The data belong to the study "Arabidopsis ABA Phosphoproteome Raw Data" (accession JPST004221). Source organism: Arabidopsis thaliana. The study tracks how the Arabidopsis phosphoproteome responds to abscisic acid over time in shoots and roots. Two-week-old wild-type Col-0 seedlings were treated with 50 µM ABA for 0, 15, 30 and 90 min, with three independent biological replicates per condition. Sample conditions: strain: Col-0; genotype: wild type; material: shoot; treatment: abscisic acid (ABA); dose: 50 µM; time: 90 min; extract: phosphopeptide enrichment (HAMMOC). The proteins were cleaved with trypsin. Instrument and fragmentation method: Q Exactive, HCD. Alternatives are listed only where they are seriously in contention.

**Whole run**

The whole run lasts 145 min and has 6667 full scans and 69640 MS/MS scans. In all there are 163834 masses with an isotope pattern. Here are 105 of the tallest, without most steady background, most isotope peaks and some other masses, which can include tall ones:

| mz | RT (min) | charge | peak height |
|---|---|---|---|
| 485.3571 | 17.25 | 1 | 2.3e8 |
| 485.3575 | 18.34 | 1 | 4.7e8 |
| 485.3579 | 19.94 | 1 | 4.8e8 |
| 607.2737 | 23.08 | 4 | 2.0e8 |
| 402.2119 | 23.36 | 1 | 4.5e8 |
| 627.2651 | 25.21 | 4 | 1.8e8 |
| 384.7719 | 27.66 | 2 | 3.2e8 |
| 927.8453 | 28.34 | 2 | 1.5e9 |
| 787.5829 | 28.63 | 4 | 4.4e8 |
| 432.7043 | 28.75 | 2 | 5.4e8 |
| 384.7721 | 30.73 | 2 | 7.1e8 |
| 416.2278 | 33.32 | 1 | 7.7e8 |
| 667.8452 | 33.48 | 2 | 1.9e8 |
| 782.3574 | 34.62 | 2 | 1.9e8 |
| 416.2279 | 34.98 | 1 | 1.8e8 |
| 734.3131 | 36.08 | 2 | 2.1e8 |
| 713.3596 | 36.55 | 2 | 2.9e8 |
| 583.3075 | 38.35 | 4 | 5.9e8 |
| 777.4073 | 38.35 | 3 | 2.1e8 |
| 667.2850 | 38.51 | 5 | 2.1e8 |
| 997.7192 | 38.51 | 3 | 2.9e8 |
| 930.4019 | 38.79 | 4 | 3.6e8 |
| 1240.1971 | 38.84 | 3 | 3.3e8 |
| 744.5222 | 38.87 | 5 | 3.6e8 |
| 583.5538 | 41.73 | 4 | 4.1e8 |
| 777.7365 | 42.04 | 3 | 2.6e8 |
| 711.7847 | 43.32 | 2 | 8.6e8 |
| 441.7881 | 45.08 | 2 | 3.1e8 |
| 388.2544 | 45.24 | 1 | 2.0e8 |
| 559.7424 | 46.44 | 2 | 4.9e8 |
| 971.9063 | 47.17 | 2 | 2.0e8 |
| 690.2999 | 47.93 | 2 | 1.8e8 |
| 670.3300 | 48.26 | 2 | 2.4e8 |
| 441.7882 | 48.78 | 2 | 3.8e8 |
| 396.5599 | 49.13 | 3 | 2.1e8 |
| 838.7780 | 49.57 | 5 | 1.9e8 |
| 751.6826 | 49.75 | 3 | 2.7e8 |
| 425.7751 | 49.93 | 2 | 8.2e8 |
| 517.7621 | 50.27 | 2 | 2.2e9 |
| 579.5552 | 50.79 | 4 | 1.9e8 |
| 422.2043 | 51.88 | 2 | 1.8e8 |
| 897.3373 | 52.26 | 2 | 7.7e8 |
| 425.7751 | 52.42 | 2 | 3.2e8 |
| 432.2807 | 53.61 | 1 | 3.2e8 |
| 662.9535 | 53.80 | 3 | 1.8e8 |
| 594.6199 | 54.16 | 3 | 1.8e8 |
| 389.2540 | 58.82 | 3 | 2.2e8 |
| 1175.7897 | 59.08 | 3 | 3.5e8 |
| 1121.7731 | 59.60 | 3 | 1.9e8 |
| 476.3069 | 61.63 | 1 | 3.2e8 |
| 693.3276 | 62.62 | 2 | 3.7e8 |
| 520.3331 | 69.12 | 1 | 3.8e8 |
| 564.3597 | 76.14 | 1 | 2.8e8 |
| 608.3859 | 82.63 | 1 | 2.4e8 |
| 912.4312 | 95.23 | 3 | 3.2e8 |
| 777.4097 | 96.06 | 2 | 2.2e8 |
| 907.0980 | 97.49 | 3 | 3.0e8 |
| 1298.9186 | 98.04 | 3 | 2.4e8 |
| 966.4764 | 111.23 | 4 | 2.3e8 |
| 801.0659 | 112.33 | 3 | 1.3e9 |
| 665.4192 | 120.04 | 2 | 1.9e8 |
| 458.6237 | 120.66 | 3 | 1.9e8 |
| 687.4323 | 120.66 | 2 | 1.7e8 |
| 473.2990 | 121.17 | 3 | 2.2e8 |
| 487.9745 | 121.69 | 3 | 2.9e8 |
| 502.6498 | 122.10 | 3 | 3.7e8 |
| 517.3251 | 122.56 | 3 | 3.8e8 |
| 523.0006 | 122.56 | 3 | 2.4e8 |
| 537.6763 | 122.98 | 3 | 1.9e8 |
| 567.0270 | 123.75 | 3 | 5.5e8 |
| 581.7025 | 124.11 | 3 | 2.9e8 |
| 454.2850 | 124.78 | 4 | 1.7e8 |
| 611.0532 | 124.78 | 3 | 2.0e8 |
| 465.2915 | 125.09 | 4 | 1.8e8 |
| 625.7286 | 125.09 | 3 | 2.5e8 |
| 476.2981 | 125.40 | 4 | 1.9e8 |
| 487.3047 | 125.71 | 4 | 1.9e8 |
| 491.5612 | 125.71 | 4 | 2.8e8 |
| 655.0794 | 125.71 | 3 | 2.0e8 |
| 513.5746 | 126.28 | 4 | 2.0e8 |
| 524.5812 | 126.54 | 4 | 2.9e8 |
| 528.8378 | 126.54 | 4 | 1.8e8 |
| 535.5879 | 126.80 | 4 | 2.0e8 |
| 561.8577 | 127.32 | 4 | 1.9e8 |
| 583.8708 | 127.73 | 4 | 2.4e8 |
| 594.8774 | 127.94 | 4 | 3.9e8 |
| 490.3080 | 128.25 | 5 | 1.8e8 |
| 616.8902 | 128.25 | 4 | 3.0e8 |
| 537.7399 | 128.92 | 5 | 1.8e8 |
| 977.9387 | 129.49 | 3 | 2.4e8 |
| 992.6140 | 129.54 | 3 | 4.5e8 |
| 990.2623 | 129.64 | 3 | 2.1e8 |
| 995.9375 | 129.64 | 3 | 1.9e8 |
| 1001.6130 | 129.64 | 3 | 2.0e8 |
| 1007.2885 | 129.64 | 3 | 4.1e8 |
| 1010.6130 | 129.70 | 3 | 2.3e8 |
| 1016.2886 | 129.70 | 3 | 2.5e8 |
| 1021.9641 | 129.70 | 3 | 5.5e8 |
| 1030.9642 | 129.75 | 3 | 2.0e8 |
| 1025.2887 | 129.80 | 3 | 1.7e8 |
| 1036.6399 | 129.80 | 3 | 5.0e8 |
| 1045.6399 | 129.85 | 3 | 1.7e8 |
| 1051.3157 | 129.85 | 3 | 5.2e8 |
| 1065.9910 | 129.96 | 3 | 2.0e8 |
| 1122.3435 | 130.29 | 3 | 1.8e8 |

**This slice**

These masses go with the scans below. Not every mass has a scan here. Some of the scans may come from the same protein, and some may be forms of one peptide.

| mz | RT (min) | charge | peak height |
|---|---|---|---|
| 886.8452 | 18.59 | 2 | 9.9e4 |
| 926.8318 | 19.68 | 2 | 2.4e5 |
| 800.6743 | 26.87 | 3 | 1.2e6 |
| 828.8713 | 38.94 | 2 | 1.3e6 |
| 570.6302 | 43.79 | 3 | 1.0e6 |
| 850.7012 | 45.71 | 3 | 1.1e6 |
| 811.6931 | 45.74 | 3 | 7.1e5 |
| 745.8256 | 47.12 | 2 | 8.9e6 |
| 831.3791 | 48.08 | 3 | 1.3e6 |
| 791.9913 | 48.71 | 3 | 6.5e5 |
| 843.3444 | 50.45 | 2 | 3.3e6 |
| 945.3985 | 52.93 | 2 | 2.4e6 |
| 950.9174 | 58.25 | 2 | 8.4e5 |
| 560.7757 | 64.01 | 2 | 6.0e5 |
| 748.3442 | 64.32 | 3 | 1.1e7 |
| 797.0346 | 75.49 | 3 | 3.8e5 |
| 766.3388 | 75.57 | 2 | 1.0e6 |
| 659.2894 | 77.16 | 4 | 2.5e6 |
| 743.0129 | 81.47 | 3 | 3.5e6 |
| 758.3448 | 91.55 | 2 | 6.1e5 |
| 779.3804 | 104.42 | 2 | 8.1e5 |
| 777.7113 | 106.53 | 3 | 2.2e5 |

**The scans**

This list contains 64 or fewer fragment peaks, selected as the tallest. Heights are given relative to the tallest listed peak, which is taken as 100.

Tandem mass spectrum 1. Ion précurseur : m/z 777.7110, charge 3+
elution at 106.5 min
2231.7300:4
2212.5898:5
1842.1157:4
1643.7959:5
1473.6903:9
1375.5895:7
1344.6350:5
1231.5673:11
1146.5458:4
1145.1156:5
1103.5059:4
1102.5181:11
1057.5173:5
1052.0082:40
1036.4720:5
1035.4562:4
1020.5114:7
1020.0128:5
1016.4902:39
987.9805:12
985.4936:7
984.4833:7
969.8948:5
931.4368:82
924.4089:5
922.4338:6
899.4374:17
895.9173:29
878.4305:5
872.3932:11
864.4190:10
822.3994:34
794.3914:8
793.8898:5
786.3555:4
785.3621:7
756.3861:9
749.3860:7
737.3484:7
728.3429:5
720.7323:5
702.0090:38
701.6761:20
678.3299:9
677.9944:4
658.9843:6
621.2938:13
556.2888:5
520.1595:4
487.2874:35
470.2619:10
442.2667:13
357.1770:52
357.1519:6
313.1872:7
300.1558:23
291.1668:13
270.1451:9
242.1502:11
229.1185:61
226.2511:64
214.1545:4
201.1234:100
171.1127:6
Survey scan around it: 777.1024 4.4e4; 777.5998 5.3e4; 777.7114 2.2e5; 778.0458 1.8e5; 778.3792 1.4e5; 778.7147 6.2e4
Shortlist:
- DIAGIAM[Oxidation]GIEIESHEFDPVGSK - 99%
Matched peaks: internal GI (171.1127), a2 (201.1234), b2 (229.1185), internal IAG (242.1502), y3 (291.1668), b3 (300.1558), internal AGIA (313.1872), b4 (357.1770), a5 (442.2667), b5 (470.2619), y5 (487.2874), y19^3 (677.9944), y19^3+i (678.3299), y20^3 (701.6761), y20^3+i (702.0090), y13-H2O^2 (728.3429), y13^2 (737.3484), y7 (749.3860), y14^2 (793.8898), y14^2+i (794.3914), y15^2 (822.3994), y8 (878.4305), y16^2 (895.9173), y17-CH4SO^2 (899.4374), y17-H2O^2 (922.4338), y17^2 (931.4368), y18^2 (987.9805), y19^2 (1016.4902), y20-CH4SO^2 (1020.0128), y20-CH4SO^2+i (1020.5114), y20^2 (1052.0082), y10 (1102.5181), y11 (1231.5673), y12 (1344.6350), y13 (1473.6903), y15 (1643.7959)

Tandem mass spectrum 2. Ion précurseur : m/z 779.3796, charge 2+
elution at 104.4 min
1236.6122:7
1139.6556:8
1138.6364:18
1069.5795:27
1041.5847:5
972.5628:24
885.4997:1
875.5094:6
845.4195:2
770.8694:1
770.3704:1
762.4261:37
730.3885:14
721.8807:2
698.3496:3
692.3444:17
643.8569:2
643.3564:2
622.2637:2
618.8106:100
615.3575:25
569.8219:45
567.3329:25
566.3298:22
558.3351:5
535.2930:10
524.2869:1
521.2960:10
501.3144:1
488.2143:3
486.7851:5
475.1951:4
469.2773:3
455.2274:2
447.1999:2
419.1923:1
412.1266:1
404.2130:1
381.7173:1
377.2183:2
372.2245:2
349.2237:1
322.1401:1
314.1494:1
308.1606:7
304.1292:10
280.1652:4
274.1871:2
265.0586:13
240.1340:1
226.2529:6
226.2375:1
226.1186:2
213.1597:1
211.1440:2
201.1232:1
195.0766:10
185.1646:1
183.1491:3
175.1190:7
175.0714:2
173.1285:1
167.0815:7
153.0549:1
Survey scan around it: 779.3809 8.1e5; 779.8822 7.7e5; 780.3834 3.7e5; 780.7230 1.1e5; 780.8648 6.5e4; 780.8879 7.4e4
Shortlist:
- SSFPS[Phospho]PIFGGNLVR - 99%
Matched peaks: b2 (175.0714), y1 (175.1190), internal PI-CO (183.1491), internal LV-CO (185.1646), internal PI (211.1440), internal LV (213.1597), internal PS[Phospho] (265.0586), y2 (274.1871), b3-H2O (304.1292), b3 (322.1401), y7^2 (381.7173), internal FPS[Phospho] (412.1266), b4 (419.1923), internal PS[Phospho]PI (475.1951), y9^2 (486.7851), b5-H3PO4 (488.2143), y4 (501.3144), y10-H3PO4^2 (521.2960), y5 (558.3351), y11-H3PO4^2 (569.8219), y6 (615.3575), y11^2 (618.8106), internal PS[Phospho]PIF (622.2637), y12-H3PO4^2 (643.3564), y12-H3PO4^2+i (643.8569), y12^2 (692.3444), b7-H3PO4 (698.3496), p-H3PO4^2 (730.3885), y7 (762.4261), p-H2O^2 (770.3704), p-NH3^2 (770.8694), b8-H3PO4 (845.4195), y8 (875.5094), y9 (972.5628), y10-H3PO4 (1041.5847), y11-H3PO4 (1138.6364), y11 (1236.6122)

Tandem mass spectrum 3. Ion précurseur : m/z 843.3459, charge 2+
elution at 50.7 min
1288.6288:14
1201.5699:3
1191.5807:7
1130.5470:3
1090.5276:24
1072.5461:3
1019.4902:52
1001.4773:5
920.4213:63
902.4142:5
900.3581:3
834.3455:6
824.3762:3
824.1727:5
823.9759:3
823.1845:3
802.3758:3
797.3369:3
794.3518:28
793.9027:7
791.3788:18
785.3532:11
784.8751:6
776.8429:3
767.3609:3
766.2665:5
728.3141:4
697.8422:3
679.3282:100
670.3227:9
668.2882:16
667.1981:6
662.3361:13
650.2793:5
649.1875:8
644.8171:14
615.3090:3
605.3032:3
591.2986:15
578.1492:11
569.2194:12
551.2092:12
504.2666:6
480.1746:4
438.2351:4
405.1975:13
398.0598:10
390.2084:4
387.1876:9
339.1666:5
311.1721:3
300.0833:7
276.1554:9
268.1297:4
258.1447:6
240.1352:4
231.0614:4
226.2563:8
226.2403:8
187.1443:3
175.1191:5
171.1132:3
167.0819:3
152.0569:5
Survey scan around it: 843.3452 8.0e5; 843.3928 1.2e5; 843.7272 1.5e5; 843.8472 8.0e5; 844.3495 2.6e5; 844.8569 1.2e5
Shortlist:
- DDS[Phospho]PTAVEEASVEEK - 99%
Matched peaks: internal AV (171.1132), b2 (231.0614), y2-H2O (258.1447), y2 (276.1554), b3-H3PO4 (300.0833), y3-H2O (387.1876), b3 (398.0598), y3 (405.1975), y4 (504.2666), b6-H3PO4 (569.2194), b5-H2O (578.1492), y5 (591.2986), y12^2 (644.8171), b6-H2O (649.1875), y6 (662.3361), b6 (667.1981), b7-H3PO4 (668.2882), y13-H3PO4^2 (679.3282), y13^2 (728.3141), b7 (766.2665), y7 (791.3788), p-H3PO4^2 (794.3518), b8-H3PO4 (797.3369), p-H2O^2 (834.3455), y8-H2O (902.4142), y8 (920.4213), y9-H2O (1001.4773), y9 (1019.4902), y10 (1090.5276), y11 (1191.5807), y12 (1288.6288)

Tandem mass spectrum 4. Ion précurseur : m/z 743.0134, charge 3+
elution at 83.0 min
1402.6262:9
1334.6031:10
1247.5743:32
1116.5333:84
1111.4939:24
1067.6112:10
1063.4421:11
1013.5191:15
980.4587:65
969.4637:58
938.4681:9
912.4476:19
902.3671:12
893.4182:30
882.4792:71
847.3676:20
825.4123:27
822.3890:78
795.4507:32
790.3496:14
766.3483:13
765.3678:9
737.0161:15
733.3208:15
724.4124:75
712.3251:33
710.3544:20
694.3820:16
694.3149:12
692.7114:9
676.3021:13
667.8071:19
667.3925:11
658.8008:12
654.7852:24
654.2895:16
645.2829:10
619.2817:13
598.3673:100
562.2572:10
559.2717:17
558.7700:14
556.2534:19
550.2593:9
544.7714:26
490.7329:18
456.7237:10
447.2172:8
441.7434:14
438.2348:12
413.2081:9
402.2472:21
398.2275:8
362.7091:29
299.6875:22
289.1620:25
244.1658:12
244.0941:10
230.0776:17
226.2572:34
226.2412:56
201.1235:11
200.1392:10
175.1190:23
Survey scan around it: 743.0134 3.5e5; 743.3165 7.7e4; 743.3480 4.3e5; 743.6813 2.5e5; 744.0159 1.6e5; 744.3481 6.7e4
Shortlist:
- KPEDQNISGFMSAGS[Phospho]PVLNR - 99%
Matched peaks: y1 (175.1190), internal IS (201.1235), internal DQ (244.0941), y2 (289.1620), y5^2 (299.6875), y7-H3PO4^2 (362.7091), y8-H3PO4^2 (398.2275), y3 (402.2472), b7^2 (413.2081), y9-H3PO4^2 (441.7434), y8^2 (447.2172), b8^2 (456.7237), y9^2 (490.7329), b10-NH3^2 (550.2593), y10^2 (556.2534), b10^2 (558.7700), b10^2+i (559.2717), y5 (598.3673), b12-H2O^2 (658.8008), y6-H3PO4 (667.3925), b12^2 (667.8071), b6-H2O (694.3149), p-H3PO4^3 (710.3544), b6 (712.3251), y7-H3PO4 (724.4124), p-H2O^3 (737.0161), y6 (765.3678), b15-H3PO4^2 (766.3483), y8-H3PO4 (795.4507), y7 (822.3890), b7 (825.4123), y9-H3PO4 (882.4792), y8 (893.4182), b8 (912.4476), b9 (969.4637), y9 (980.4587), y10-H3PO4 (1013.5191), y10 (1111.4939), b10 (1116.5333), b11 (1247.5743), b12 (1334.6031), y13 (1402.6262)

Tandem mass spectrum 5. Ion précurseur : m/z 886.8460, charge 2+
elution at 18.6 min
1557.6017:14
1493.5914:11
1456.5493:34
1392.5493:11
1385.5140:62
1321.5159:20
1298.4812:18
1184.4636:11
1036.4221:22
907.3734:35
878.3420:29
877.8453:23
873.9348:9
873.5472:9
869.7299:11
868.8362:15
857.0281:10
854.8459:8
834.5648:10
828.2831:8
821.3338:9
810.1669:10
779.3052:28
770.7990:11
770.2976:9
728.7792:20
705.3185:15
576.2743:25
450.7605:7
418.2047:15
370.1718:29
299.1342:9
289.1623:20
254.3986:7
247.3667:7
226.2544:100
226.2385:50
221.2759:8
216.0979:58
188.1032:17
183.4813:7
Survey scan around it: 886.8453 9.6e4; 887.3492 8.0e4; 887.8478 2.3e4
Shortlist:
- NTTASDM[Oxidation]ESDESAENR - 99%
Matched peaks: a2 (188.1032), b2 (216.0979), y2 (289.1623), b3-H2O (299.1342), b4-H2O (370.1718), y3 (418.2047), y5 (576.2743), y6 (705.3185), y13^2 (728.7792), y14-H2O^2 (770.2976), y14-H2O^2+i (770.7990), y14^2 (779.3052), p-CH4SO^2 (854.8459), p-H2O^2 (877.8453), p-NH3^2 (878.3420), y8 (907.3734), y9 (1036.4221), y11 (1298.4812), y12-CH4SO (1321.5159), y12 (1385.5140), y13-CH4SO (1392.5493), y13 (1456.5493), y14-CH4SO (1493.5914), y14 (1557.6017)

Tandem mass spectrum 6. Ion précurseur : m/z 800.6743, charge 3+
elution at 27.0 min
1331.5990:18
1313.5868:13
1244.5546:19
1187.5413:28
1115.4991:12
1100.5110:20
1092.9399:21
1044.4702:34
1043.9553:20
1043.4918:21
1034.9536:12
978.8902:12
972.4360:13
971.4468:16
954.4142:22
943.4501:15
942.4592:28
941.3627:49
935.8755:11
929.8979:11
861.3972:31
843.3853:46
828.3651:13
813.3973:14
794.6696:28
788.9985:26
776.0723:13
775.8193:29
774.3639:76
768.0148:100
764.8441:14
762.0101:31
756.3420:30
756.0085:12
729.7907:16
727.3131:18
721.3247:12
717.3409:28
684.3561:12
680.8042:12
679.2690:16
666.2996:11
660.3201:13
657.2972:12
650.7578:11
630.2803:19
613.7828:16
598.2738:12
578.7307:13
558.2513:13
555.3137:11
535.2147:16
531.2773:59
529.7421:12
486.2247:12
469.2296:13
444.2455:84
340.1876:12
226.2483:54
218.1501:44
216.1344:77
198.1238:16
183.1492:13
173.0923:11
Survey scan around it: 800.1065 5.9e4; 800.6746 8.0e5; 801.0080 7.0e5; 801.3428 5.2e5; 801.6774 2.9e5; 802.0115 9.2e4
Shortlist:
- SKPIEEEETGSGSQS[Phospho]GGESPEAK - 90%
- SKPIEEEETGSGS[Phospho]QSGGESPEAK - 10%
Matched peaks for the leading candidate: b2-H2O (198.1238), b2 (216.1344), y2 (218.1501), internal PIE (340.1876), y4 (444.2455), internal PIEE (469.2296), y10-H3PO4^2 (486.2247), y11-H3PO4^2 (529.7421), y5 (531.2773), y10^2 (535.2147), b5 (555.3137), y12-H3PO4^2 (558.2513), y11^2 (578.7307), internal PIEEE (598.2738), b12-H2O^2 (613.7828), y14-H3PO4^2 (630.2803), y13^2 (650.7578), b13-H2O^2 (657.2972), y6 (660.3201), b13^2 (666.2996), y14^2 (679.2690), y15-H3PO4^2 (680.8042), b6 (684.3561), y7 (717.3409), b14-H2O^2 (721.3247), internal PIEEEE (727.3131), y15^2 (729.7907), b15-H3PO4^2 (764.8441), p-H3PO4^3 (768.0148), y8 (774.3639), p-H2O^3 (794.6696), b7 (813.3973), y9-H3PO4 (843.3853), b19-H3PO4^2 (929.8979), y9 (941.3627), y10-H3PO4 (971.4468), b19^2 (978.8902), b9 (1043.4918), y21-H3PO4^2 (1043.9553), y21^2 (1092.9399), b10 (1100.5110), y12-H3PO4 (1115.4991), b11 (1187.5413), b12 (1244.5546), b13-H2O (1313.5868), b13 (1331.5990)

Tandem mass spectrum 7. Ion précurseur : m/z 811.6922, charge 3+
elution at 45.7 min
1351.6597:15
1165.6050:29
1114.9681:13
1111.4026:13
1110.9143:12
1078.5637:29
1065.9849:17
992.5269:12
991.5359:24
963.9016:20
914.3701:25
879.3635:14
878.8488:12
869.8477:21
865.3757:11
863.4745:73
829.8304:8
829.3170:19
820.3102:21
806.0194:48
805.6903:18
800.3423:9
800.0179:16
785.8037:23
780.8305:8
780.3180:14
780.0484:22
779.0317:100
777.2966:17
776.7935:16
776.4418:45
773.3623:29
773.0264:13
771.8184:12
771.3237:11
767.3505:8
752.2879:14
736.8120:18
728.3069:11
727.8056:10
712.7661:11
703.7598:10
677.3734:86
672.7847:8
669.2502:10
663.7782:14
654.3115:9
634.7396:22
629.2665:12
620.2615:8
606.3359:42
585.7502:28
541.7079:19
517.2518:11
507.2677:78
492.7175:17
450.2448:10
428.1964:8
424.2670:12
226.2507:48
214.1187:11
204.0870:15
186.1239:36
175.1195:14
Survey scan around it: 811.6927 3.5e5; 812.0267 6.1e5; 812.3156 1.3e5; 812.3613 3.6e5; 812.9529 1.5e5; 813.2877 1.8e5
Shortlist:
- SRGS[Phospho]FHSNEGESSQSVAVGFQR - 90%
- S[Phospho]RGSFHSNEGESSQSVAVGFQR - 10%
Matched peaks for the leading candidate: y1 (175.1195), b8-H3PO4^2 (428.1964), y3 (450.2448), b9-H3PO4^2 (492.7175), y4 (507.2677), b5-H3PO4 (517.2518), b9^2 (541.7079), b11-H3PO4^2 (585.7502), y5 (606.3359), b12-H3PO4^2 (629.2665), b11^2 (634.7396), b6-H3PO4 (654.3115), b12-H2O^2 (669.2502), b13-H3PO4^2 (672.7847), y6 (677.3734), b13-H2O^2 (712.7661), b14-H3PO4^2 (736.8120), b6 (752.2879), y7 (776.4418), b14-H2O^2 (776.7935), b14-H2O^2+i (777.2966), p-H3PO4^3 (779.0317), b14^2 (785.8037), p-H2O^3 (805.6903), p-NH3^3 (806.0194), b15-H2O^2 (820.3102), b15^2 (829.3170), y8 (863.4745), b17-H3PO4^2 (865.3757), b16-H2O^2 (869.8477), b16^2 (878.8488), b17^2 (914.3701), b18^2 (963.9016), y9 (991.5359), y10 (1078.5637), y11 (1165.6050), y13 (1351.6597)

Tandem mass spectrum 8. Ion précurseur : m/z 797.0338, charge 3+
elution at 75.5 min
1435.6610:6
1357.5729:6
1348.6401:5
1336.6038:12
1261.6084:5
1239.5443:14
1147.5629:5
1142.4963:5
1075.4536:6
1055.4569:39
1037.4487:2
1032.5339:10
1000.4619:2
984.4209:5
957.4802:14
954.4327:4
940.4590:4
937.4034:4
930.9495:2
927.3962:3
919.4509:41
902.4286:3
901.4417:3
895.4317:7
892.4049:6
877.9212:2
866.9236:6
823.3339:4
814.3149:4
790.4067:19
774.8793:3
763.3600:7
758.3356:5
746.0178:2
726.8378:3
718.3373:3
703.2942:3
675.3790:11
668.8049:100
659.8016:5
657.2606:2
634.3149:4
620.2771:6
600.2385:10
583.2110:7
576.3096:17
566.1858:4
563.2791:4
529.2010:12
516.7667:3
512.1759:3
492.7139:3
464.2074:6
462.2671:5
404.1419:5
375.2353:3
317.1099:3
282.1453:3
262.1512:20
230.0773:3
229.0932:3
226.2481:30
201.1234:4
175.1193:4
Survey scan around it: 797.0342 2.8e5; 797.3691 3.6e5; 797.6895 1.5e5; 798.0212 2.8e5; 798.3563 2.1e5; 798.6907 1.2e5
Shortlist:
- NNDNAAGPSLSSNDIEDVNSLSR - 99%
Matched peaks: y1 (175.1193), internal SL (201.1234), b2 (229.0932), internal ND (230.0773), y2 (262.1512), internal SND (317.1099), y3 (375.2353), internal SSND (404.1419), y4 (462.2671), b5-NH3 (512.1759), y9^2 (516.7667), b5 (529.2010), y5 (576.3096), b6-NH3 (583.2110), b6 (600.2385), b7 (657.2606), y6 (675.3790), y13^2 (718.3373), y14^2 (774.8793), y7 (790.4067), b9-H2O (823.3339), y16^2 (866.9236), y17^2 (895.4317), y8-H2O (901.4417), y8-NH3 (902.4286), y8 (919.4509), y18^2 (930.9495), b10-NH3 (937.4034), b10 (954.4327), y9 (1032.5339), y10 (1147.5629), y11 (1261.6084), y12 (1348.6401), b14 (1357.5729), y13 (1435.6610)

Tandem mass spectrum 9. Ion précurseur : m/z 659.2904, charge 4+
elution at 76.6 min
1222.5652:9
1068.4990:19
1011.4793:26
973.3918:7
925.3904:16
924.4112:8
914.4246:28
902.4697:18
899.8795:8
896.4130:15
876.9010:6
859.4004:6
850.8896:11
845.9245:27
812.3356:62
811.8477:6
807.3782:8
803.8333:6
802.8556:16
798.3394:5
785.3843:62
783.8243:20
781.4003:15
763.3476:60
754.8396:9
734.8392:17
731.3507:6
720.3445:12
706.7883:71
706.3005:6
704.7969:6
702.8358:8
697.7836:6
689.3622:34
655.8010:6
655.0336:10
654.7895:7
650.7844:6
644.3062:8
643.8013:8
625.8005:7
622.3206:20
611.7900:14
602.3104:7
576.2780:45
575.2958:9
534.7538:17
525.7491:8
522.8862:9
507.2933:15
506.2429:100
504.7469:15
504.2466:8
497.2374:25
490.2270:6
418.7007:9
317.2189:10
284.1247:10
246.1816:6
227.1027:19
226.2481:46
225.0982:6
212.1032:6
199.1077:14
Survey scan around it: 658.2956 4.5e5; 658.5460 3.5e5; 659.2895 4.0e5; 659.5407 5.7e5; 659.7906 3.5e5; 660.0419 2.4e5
Shortlist: none found

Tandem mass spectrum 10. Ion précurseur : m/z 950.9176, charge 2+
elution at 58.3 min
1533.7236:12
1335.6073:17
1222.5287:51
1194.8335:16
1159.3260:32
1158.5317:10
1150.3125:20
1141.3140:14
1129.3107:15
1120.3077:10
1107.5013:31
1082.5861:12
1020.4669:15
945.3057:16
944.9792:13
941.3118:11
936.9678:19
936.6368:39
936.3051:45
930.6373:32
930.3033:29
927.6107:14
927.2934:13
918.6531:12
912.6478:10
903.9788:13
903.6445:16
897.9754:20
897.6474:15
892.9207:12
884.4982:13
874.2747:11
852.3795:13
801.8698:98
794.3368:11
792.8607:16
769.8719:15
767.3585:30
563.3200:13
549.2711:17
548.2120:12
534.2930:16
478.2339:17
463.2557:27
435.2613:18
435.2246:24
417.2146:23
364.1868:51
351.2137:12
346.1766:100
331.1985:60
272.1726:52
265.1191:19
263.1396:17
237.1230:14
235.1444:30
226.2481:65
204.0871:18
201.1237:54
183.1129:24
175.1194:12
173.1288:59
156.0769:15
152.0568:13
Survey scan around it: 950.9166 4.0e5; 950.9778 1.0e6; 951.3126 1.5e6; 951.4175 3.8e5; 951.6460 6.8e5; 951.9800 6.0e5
Shortlist:
- ISS[Phospho]PTLDSGADEVAM[Oxidation]PSK - 98%
Matched peaks: a2 (173.1288), b2-H2O (183.1129), b2 (201.1237), y3 (331.1985), y4 (478.2339), b5-H2O (548.2120), y5 (549.2711), y15^2 (767.3585), b7 (794.3368), y16-H3PO4^2 (801.8698), y10 (1020.4669), y11 (1107.5013), y12-CH4SO (1158.5317), y12 (1222.5287), y13 (1335.6073), y15 (1533.7236)

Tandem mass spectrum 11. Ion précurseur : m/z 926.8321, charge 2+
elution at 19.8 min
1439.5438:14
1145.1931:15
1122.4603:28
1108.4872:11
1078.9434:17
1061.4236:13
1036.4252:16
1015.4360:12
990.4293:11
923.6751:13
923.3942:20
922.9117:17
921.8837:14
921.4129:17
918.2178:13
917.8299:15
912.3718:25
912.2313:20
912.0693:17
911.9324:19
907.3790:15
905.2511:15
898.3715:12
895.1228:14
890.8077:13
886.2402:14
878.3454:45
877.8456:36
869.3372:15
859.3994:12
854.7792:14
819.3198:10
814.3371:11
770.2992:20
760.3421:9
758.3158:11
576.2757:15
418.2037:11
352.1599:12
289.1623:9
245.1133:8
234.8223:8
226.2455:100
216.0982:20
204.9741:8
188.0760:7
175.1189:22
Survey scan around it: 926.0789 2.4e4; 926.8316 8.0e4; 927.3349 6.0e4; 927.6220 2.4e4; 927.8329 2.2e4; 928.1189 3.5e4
Relative to scan 5, the neutral mass is about 79.97 Da heavier. Recurring here: that scan's b2, y2, y3, y5, y8 and y9.
Shortlist:
- NTTAS[Phospho]DM[Oxidation]ESDESAENR - 60%
- NTT[Phospho]ASDM[Oxidation]ESDESAENR - 30%
Matched peaks for the leading candidate: y1 (175.1189), b2 (216.0982), y2 (289.1623), y3 (418.2037), y5 (576.2757), y14-H3PO4^2 (770.2992), p-H3PO4^2 (877.8456), p-H3PO4^2+i (878.3454), y8 (907.3790), p-H2O^2 (917.8299), y9 (1036.4252)

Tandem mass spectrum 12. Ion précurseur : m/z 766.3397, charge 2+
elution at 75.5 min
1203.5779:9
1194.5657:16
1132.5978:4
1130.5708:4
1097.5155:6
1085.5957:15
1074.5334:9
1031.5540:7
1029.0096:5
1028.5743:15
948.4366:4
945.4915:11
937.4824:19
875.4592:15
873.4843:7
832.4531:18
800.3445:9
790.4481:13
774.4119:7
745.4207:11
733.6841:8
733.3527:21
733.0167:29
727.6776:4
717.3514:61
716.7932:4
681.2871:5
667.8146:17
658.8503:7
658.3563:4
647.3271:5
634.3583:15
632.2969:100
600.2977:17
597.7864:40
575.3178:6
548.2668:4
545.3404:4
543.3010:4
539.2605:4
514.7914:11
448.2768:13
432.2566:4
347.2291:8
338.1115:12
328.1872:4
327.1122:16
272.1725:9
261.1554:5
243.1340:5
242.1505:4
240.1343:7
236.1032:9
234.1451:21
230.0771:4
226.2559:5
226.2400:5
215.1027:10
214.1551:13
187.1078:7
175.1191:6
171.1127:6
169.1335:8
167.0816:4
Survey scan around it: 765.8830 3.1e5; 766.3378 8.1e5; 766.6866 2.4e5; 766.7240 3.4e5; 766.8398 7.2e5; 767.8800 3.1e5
Shortlist:
- VAS[Phospho]PC[Carbamidomethyl]M[Oxidation]GVWTLSK - 99%
Matched peaks: b2 (171.1127), y2 (234.1451), b3-H3PO4 (240.1343), b3 (338.1115), y3 (347.2291), y4 (448.2768), y10^2 (597.7864), y11-H3PO4^2 (632.2969), y5 (634.3583), y12-H3PO4^2 (667.8146), y11^2 (681.2871), p-H3PO4^2 (717.3514), y7 (790.4481), b8-H3PO4 (800.3445), y8-CH4SO (873.4843), y8 (937.4824), y9 (1097.5155), y10-CH4SO (1130.5708), y10 (1194.5657)

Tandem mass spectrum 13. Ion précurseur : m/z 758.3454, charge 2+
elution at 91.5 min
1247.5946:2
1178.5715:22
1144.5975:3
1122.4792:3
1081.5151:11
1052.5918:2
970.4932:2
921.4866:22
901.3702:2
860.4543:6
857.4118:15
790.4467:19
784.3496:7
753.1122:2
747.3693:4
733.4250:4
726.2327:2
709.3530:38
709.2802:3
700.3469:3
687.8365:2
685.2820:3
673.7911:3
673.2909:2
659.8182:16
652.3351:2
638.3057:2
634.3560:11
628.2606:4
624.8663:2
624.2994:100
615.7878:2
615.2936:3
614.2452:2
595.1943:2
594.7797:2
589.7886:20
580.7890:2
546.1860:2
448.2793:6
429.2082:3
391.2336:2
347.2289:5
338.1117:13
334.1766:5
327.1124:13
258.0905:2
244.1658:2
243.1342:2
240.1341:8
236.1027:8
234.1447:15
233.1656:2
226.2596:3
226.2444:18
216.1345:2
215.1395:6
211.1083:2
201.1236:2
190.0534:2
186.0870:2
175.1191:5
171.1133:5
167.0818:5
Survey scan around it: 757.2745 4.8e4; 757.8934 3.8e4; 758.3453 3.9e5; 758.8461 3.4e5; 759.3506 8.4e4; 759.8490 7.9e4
Compared with scan 12, this peptide measures about 15.99 Da lighter. Shared peaks include that scan's b2, b3, y2, y3, y4, y5 and y7. Moved by the same mass, divided by the ion's charge: scan 12's y8 to 921.4866, y9 to 1081.5151, y10 to 1178.5715, y10^2 to 589.7886, y11^2 to 673.2909.
Shortlist:
- VAS[Phospho]PC[Carbamidomethyl]MGVWTLSK - 99%
Matched peaks: b2 (171.1133), internal LS (201.1236), internal TL (215.1395), y2-H2O (216.1345), y2 (234.1447), b3-H3PO4 (240.1341), internal PC[Carbamidomethyl] (258.0905), b3 (338.1117), y3 (347.2289), y4 (448.2793), y10-H2O^2 (580.7890), y10^2 (589.7886), b5 (595.1943), y11-H3PO4^2 (624.2994), b6-H3PO4 (628.2606), y5 (634.3560), y12-H3PO4^2 (659.8182), y11^2 (673.2909), y11^2+i (673.7911), b7-H3PO4 (685.2820), p-H3PO4^2 (709.3530), b6 (726.2327), y6 (733.4250), b8-H3PO4 (784.3496), y7 (790.4467), y8 (921.4866), y9 (1081.5151), y10 (1178.5715), y11-H3PO4 (1247.5946)

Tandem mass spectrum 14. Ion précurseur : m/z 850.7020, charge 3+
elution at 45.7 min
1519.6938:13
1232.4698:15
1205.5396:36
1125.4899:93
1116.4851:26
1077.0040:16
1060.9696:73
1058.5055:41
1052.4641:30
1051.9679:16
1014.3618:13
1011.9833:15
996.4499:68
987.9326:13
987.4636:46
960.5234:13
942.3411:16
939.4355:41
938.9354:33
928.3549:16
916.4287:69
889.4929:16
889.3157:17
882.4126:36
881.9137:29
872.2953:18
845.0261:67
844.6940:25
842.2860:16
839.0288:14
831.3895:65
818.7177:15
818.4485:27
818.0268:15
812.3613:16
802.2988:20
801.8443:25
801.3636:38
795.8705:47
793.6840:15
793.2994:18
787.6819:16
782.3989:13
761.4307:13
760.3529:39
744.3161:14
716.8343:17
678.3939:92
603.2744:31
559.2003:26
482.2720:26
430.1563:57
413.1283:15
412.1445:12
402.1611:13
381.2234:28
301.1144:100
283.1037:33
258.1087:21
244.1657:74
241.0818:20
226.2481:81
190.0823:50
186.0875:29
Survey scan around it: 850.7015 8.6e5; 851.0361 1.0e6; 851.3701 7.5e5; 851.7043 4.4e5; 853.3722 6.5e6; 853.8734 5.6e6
Shortlist:
- DGQEEDNTAASGGIM[Oxidation]AAGT[Phospho]PVTHPK - 99%
Matched peaks: internal GQ (186.0875), y2 (244.1657), internal QE (258.1087), b3-H2O (283.1037), b3 (301.1144), y3 (381.2234), a4 (402.1611), b4-H2O (412.1445), b4-NH3 (413.1283), b4 (430.1563), y4 (482.2720), b5 (559.2003), y11^2 (603.2744), y6 (678.3939), y14^2 (716.8343), y15^2 (760.3529), y7-H3PO4 (761.4307), y17-H3PO4^2 (782.3989), y16^2 (795.8705), y24^3 (812.3613), y8-H3PO4 (818.4485), y17^2 (831.3895), p-H2O^3 (844.6940), p-NH3^3 (845.0261), b8-NH3 (872.2953), y18^2 (881.9137), y18^2+i (882.4126), b8 (889.3157), y9-H3PO4 (889.4929), y8 (916.4287), y19^2 (938.9354), y19^2+i (939.4355), b9-H2O (942.3411), y10-H3PO4 (960.5234), y9 (987.4636), y20-NH3^2 (987.9326), y20^2 (996.4499), y21-H3PO4^2 (1011.9833), b10-NH3 (1014.3618), y21-H2O^2 (1051.9679), y21-NH3^2 (1052.4641), y10 (1058.5055), y21^2 (1060.9696), y22-H2O^2 (1116.4851), y22^2 (1125.4899), y11 (1205.5396), b13 (1232.4698), y15 (1519.6938)

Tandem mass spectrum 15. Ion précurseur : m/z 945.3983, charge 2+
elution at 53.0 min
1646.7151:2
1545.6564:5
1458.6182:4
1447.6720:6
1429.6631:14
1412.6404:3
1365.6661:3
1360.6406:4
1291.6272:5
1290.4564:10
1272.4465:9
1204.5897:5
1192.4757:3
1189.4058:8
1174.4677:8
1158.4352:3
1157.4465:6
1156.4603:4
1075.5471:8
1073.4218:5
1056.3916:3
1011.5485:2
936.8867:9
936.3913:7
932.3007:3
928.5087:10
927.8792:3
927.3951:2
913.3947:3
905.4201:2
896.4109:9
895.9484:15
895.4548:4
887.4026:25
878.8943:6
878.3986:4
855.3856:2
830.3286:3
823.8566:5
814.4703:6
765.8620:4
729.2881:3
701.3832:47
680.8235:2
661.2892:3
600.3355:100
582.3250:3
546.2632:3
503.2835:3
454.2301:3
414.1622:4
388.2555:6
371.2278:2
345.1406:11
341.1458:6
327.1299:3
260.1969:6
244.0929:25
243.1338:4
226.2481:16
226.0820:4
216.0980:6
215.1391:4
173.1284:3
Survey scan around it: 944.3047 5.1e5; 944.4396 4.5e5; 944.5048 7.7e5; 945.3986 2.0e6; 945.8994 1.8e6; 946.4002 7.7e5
Shortlist:
- NETSS[Phospho]SEM[Oxidation]NLTPDQLK - 90%
- NETSSS[Phospho]EM[Oxidation]NLTPDQLK - 5%
Matched peaks for the leading candidate: internal LT (215.1391), a2 (216.0980), b2-H2O (226.0820), b2 (244.0929), y2 (260.1969), b3-H2O (327.1299), internal PDQ (341.1458), b3 (345.1406), y3-NH3 (371.2278), y3 (388.2555), b4-H2O (414.1622), internal PDQL (454.2301), y4 (503.2835), y5-H2O (582.3250), y5 (600.3355), y12-H3PO4^2 (680.8235), y6 (701.3832), y7 (814.4703), y14^2 (823.8566), p-H3PO4^2 (896.4109), p-CH4SO^2 (913.3947), y8 (928.5087), p-H2O^2 (936.3913), p-NH3^2 (936.8867), y9-CH4SO (1011.5485), y9 (1075.5471), b10 (1189.4058), b11-H3PO4 (1192.4757), y10 (1204.5897), b11-H2O (1272.4465), b11 (1290.4564), y11 (1291.6272), y12-H3PO4 (1360.6406), y13-H3PO4 (1447.6720), y12 (1458.6182), y13 (1545.6564)

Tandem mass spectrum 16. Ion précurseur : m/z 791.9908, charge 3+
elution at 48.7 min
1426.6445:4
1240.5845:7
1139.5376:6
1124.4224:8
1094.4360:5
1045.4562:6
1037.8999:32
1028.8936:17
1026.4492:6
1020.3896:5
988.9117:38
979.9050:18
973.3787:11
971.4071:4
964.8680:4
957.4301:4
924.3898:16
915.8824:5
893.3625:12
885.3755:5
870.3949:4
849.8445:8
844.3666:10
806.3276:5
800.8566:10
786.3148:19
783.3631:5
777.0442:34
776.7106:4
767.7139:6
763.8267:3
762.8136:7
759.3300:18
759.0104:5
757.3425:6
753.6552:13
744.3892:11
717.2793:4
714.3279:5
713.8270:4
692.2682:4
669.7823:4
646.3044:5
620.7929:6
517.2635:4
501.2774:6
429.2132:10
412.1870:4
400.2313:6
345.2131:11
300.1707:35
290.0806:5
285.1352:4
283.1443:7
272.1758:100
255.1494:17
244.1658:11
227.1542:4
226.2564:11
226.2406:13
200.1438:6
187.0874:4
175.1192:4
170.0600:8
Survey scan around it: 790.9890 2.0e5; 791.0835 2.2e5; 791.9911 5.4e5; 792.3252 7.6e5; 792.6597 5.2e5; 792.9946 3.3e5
Shortlist:
- WIEC[Carbamidomethyl]SSSGETIS[Phospho]SSHEGDTPK - 95%
Matched peaks: y2 (244.1658), a2 (272.1758), internal EC[Carbamidomethyl] (290.0806), b2 (300.1707), y3 (345.2131), b3 (429.2132), y5 (517.2635), y12-H3PO4^2 (620.7929), y6 (646.3044), y12^2 (669.7823), y19^3 (692.2682), y14-H3PO4^2 (713.8270), y14-H3PO4^2+i (714.3279), y15-H3PO4^2 (757.3425), p-H3PO4^3 (759.3300), y14^2 (762.8136), y7 (783.3631), p-NH3^3 (786.3148), y16-H3PO4^2 (800.8566), y15^2 (806.3276), y17-H3PO4^2 (844.3666), y16^2 (849.8445), y8 (870.3949), y17^2 (893.3625), y18-H3PO4^2 (924.3898), y9 (957.4301), y18-NH3^2 (964.8680), y18^2 (973.3787), y19-H3PO4^2 (988.9117), y10-H3PO4 (1026.4492), y19-H2O^2 (1028.8936), y19^2 (1037.8999), y20-H3PO4^2 (1045.4562), y20^2 (1094.4360), y10 (1124.4224), y11-H3PO4 (1139.5376), y12-H3PO4 (1240.5845), y14-H3PO4 (1426.6445)

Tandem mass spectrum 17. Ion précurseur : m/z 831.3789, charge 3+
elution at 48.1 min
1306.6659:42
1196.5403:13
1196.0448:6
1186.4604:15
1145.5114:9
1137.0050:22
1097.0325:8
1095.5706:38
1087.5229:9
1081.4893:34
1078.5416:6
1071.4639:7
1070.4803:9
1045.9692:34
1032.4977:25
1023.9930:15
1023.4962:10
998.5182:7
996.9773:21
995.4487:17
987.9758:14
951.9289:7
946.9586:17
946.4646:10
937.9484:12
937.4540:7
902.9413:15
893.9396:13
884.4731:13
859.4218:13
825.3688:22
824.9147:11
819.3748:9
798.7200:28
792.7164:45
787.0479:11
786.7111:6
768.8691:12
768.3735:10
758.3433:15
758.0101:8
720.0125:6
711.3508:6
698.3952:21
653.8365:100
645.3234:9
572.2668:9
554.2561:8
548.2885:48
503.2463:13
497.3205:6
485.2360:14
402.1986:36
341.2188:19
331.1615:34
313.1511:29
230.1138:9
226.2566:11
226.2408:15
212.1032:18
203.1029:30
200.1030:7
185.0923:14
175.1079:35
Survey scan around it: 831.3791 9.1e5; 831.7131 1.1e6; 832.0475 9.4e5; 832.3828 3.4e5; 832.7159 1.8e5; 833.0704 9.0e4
Shortlist: none found

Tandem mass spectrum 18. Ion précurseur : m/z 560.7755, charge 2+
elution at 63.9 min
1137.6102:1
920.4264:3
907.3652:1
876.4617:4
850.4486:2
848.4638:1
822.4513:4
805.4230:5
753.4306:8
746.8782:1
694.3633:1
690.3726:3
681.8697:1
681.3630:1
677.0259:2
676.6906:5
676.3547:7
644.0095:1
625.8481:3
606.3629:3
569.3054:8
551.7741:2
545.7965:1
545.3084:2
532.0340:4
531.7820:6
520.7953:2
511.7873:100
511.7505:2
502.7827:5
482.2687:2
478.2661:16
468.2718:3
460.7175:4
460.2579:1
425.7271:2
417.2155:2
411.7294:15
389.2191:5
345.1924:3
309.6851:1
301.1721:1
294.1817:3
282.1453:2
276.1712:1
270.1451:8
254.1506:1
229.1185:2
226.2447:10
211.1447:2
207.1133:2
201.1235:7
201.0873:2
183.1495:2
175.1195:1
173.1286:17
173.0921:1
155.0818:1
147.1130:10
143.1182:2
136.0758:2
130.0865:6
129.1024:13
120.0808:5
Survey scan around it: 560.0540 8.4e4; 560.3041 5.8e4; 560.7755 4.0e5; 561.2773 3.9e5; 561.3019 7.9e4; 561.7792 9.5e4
Shortlist:
- SLS[Phospho]FKPSFK - 99%
Matched peaks: imm. F (120.0808), y1-H2O (129.1024), y1-NH3 (130.0865), y1 (147.1130), a2 (173.1286), b2 (201.1235), b3-H3PO4 (270.1451), y2-H2O (276.1712), y2 (294.1817), y7-H3PO4^2 (411.7294), b4-H3PO4 (417.2155), y4-H2O (460.2579), y7^2 (460.7175), y8-H3PO4^2 (468.2718), y4 (478.2661), p-H3PO4^2 (511.7873), b5-H3PO4 (545.3084), p-H2O^2 (551.7741), y5 (606.3629), y6 (753.4306), y7-H3PO4 (822.4513), b8-H3PO4 (876.4617), y7 (920.4264)

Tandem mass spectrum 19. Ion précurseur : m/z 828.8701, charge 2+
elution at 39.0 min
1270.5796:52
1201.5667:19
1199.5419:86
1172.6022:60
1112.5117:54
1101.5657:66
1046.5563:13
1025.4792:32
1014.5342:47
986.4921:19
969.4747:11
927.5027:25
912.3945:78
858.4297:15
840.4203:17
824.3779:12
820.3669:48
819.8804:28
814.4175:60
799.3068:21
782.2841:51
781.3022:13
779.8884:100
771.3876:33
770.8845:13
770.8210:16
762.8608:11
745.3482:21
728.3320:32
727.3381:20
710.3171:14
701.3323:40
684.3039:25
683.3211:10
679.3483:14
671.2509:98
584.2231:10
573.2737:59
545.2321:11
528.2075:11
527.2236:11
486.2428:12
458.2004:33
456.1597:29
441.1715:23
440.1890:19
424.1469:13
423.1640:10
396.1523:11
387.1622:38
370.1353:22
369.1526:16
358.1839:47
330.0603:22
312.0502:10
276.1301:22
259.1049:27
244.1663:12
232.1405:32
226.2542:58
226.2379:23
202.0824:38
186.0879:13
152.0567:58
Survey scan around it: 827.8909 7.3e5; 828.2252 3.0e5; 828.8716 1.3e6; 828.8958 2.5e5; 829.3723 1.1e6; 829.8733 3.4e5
Shortlist:
- SNGQASSLLQSQGS[Phospho]GR - 99%
Matched peaks: internal GQ (186.0879), b2 (202.0824), y2 (232.1405), b3 (259.1049), y4-H3PO4 (358.1839), b4-H2O (369.1526), b4-NH3 (370.1353), b4 (387.1622), b5-H2O (440.1890), b5-NH3 (441.1715), y4 (456.1597), b5 (458.2004), y5-H3PO4 (486.2428), b6-H2O (527.2236), b6-NH3 (528.2075), b6 (545.2321), y6-H3PO4 (573.2737), y5 (584.2231), y6 (671.2509), y14-H3PO4^2 (679.3483), y7-H3PO4 (701.3323), b8-H2O (727.3381), y14^2 (728.3320), b8 (745.3482), p-H3PO4^2 (779.8884), y7-H2O (781.3022), y7-NH3 (782.2841), y7 (799.3068), y8-H3PO4 (814.4175), b9-H2O (840.4203), b9 (858.4297), y8 (912.3945), y9-H3PO4 (927.5027), b10 (986.4921), y10-H3PO4 (1014.5342), y9 (1025.4792), y11-H3PO4 (1101.5657), y10 (1112.5117), y12-H3PO4 (1172.6022), y11 (1199.5419), y12 (1270.5796)

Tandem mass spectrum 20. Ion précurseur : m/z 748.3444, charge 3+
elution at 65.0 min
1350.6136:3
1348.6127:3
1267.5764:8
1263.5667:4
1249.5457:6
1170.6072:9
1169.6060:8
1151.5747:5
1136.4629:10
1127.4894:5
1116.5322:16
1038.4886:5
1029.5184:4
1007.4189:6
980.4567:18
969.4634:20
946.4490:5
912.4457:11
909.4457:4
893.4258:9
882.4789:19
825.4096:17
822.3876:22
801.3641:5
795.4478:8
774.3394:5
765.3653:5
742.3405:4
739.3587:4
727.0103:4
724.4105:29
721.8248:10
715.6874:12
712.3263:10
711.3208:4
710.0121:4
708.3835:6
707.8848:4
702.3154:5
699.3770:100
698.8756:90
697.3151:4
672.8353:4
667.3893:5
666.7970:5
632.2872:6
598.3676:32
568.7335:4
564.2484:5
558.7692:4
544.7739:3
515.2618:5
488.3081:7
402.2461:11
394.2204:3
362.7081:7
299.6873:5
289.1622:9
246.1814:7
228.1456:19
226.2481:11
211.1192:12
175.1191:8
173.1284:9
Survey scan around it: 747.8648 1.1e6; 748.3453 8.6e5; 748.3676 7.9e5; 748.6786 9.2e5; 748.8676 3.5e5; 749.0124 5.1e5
Against scan 4, this peptide measures about 15.99 Da heavier. The peaks in common include that scan's y2, y3, y5, y5^2, y6, y7, y8 and y9. Shifted by that mass, divided by the ion's charge: that scan's b11 to 1263.5667, y10 to 1127.4894, y10^2 to 564.2484.
Shortlist:
- KPEDQNISGFM[Oxidation]SAGS[Phospho]PVLNR - 99%
Matched peaks: y1 (175.1191), y2 (289.1622), y5^2 (299.6873), y7-H3PO4^2 (362.7081), y3 (402.2461), y10-H3PO4^2 (515.2618), b10^2 (558.7692), y10^2 (564.2484), y5 (598.3676), b11^2 (632.2872), b12-H2O^2 (666.7970), y6-H3PO4 (667.3893), internal PEDQNI (697.3151), b13-H2O^2 (702.3154), b13^2 (711.3208), b6 (712.3263), p-H3PO4^3 (715.6874), y7-H3PO4 (724.4105), p-CH4SO^3 (727.0103), p-H2O^3 (742.3405), y6 (765.3653), b15-H3PO4^2 (774.3394), y8-H3PO4 (795.4478), y7 (822.3876), b7 (825.4096), y9-H3PO4 (882.4789), y8 (893.4258), b8 (912.4457), b9 (969.4634), y9 (980.4567), y10-H3PO4 (1029.5184), b10 (1116.5322), y10 (1127.4894), b11 (1263.5667), y12-CH4SO (1267.5764)

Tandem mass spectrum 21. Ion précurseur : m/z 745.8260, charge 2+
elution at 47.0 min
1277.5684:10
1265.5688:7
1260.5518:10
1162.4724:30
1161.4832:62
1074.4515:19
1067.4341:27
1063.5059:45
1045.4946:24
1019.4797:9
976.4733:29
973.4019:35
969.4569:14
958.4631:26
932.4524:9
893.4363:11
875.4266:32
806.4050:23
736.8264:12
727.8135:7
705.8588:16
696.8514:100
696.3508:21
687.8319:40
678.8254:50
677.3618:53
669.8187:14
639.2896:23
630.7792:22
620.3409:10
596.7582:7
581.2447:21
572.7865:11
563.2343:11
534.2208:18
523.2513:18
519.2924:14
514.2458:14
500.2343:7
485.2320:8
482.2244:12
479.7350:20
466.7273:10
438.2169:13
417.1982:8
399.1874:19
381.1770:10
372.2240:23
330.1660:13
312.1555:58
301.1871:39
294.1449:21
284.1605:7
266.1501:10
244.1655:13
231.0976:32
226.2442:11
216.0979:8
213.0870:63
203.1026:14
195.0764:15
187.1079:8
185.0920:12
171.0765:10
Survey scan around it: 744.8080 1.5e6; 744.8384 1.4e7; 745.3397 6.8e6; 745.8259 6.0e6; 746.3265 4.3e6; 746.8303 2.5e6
Shortlist:
- ETVSTS[Phospho]EGTFAGPK - 95%
Matched peaks: internal VS (187.1079), a2 (203.1026), b2-H2O (213.0870), b2 (231.0976), y2 (244.1655), y3-NH3 (284.1605), y3 (301.1871), b3-H2O (312.1555), b3 (330.1660), y4 (372.2240), b4-H2O (399.1874), b4 (417.1982), y9-H3PO4^2 (438.2169), b5-H2O (500.2343), y5 (519.2924), y11^2 (581.2447), y6 (620.3409), y12^2 (630.7792), y7 (677.3618), y8 (806.4050), y9-H3PO4 (875.4266), y9 (973.4019), y10-H3PO4 (976.4733), y11-H3PO4 (1063.5059), y10 (1074.4515), y11 (1161.4832), y12 (1260.5518)

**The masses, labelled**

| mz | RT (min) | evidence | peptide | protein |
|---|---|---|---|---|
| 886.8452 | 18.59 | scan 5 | NTTASDM[Oxidation]ESDESAENR | SWO1 |
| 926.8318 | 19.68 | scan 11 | NTTAS[Phospho]DM[Oxidation]ESDESAENR (site uncertain) | SWO1 |
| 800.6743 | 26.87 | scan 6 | SKPIEEEETGSGSQS[Phospho]GGESPEAK (site uncertain) | hypothetical protein (A0A7G2E0N8) |
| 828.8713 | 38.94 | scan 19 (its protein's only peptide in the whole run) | SNGQASSLLQSQGS[Phospho]GR | AUG6 (rests on one peptide) |
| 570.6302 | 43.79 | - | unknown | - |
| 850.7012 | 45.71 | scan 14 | DGQEEDNTAASGGIM[Oxidation]AAGT[Phospho]PVTHPK | SWO1 |
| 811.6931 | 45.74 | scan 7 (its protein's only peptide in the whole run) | SRGS[Phospho]FHSNEGESSQSVAVGFQR (site uncertain) | Uncharacterized protein (A0A654G9M9) (rests on one peptide) |
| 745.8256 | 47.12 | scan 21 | ETVSTS[Phospho]EGTFAGPK | SWO1 |
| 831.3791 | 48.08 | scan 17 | unknown | - |
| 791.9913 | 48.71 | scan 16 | WIEC[Carbamidomethyl]SSSGETIS[Phospho]SSHEGDTPK | SWO1 |
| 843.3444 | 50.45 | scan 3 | DDS[Phospho]PTAVEEASVEEK | SWO1 |
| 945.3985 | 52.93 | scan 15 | NETSS[Phospho]SEM[Oxidation]NLTPDQLK (site uncertain) | SWO1 |
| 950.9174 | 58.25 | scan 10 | ISS[Phospho]PTLDSGADEVAM[Oxidation]PSK | Transducin family protein / WD-40 repeat family protein (F4JCM7) |
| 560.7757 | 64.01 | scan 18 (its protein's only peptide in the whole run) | SLS[Phospho]FKPSFK | At1g47710 (or a close relative) (rests on one peptide) |
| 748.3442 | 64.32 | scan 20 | KPEDQNISGFM[Oxidation]SAGS[Phospho]PVLNR | SWO1 |
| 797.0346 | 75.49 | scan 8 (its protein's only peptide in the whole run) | NNDNAAGPSLSSNDIEDVNSLSR | At5g26760 (rests on one peptide) |
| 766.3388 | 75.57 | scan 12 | VAS[Phospho]PC[Carbamidomethyl]M[Oxidation]GVWTLSK | hypothetical protein (A0A7G2E0N8) |
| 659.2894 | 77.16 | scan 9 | unknown | - |
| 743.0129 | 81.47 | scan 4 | KPEDQNISGFMSAGS[Phospho]PVLNR | SWO1 |
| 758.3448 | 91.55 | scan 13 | VAS[Phospho]PC[Carbamidomethyl]MGVWTLSK | hypothetical protein (A0A7G2E0N8) |
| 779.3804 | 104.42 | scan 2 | SSFPS[Phospho]PIFGGNLVR | SWO1 |
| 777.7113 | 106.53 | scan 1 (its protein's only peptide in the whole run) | DIAGIAM[Oxidation]GIEIESHEFDPVGSK | GSTF7 (rests on one peptide) |

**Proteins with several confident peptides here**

- Scans 2, 3, 4, 5, 11, 14, 15, 16, 20 and 21: 8 peptides of Protein SWOLLEN 1 (SWO1, F4JP43). These scans cover residues 189-203, 697-721, 781-816, 1254-1267, 1491-1504, 1723-1743 and 1914-1929 of its 2037 residues.
- Scans 6, 12 and 13: 2 peptides of hypothetical protein (AT9943_LOCUS3133, A0A7G2E0N8). These scans cover residues 28-50 and 177-189 of its 599 residues.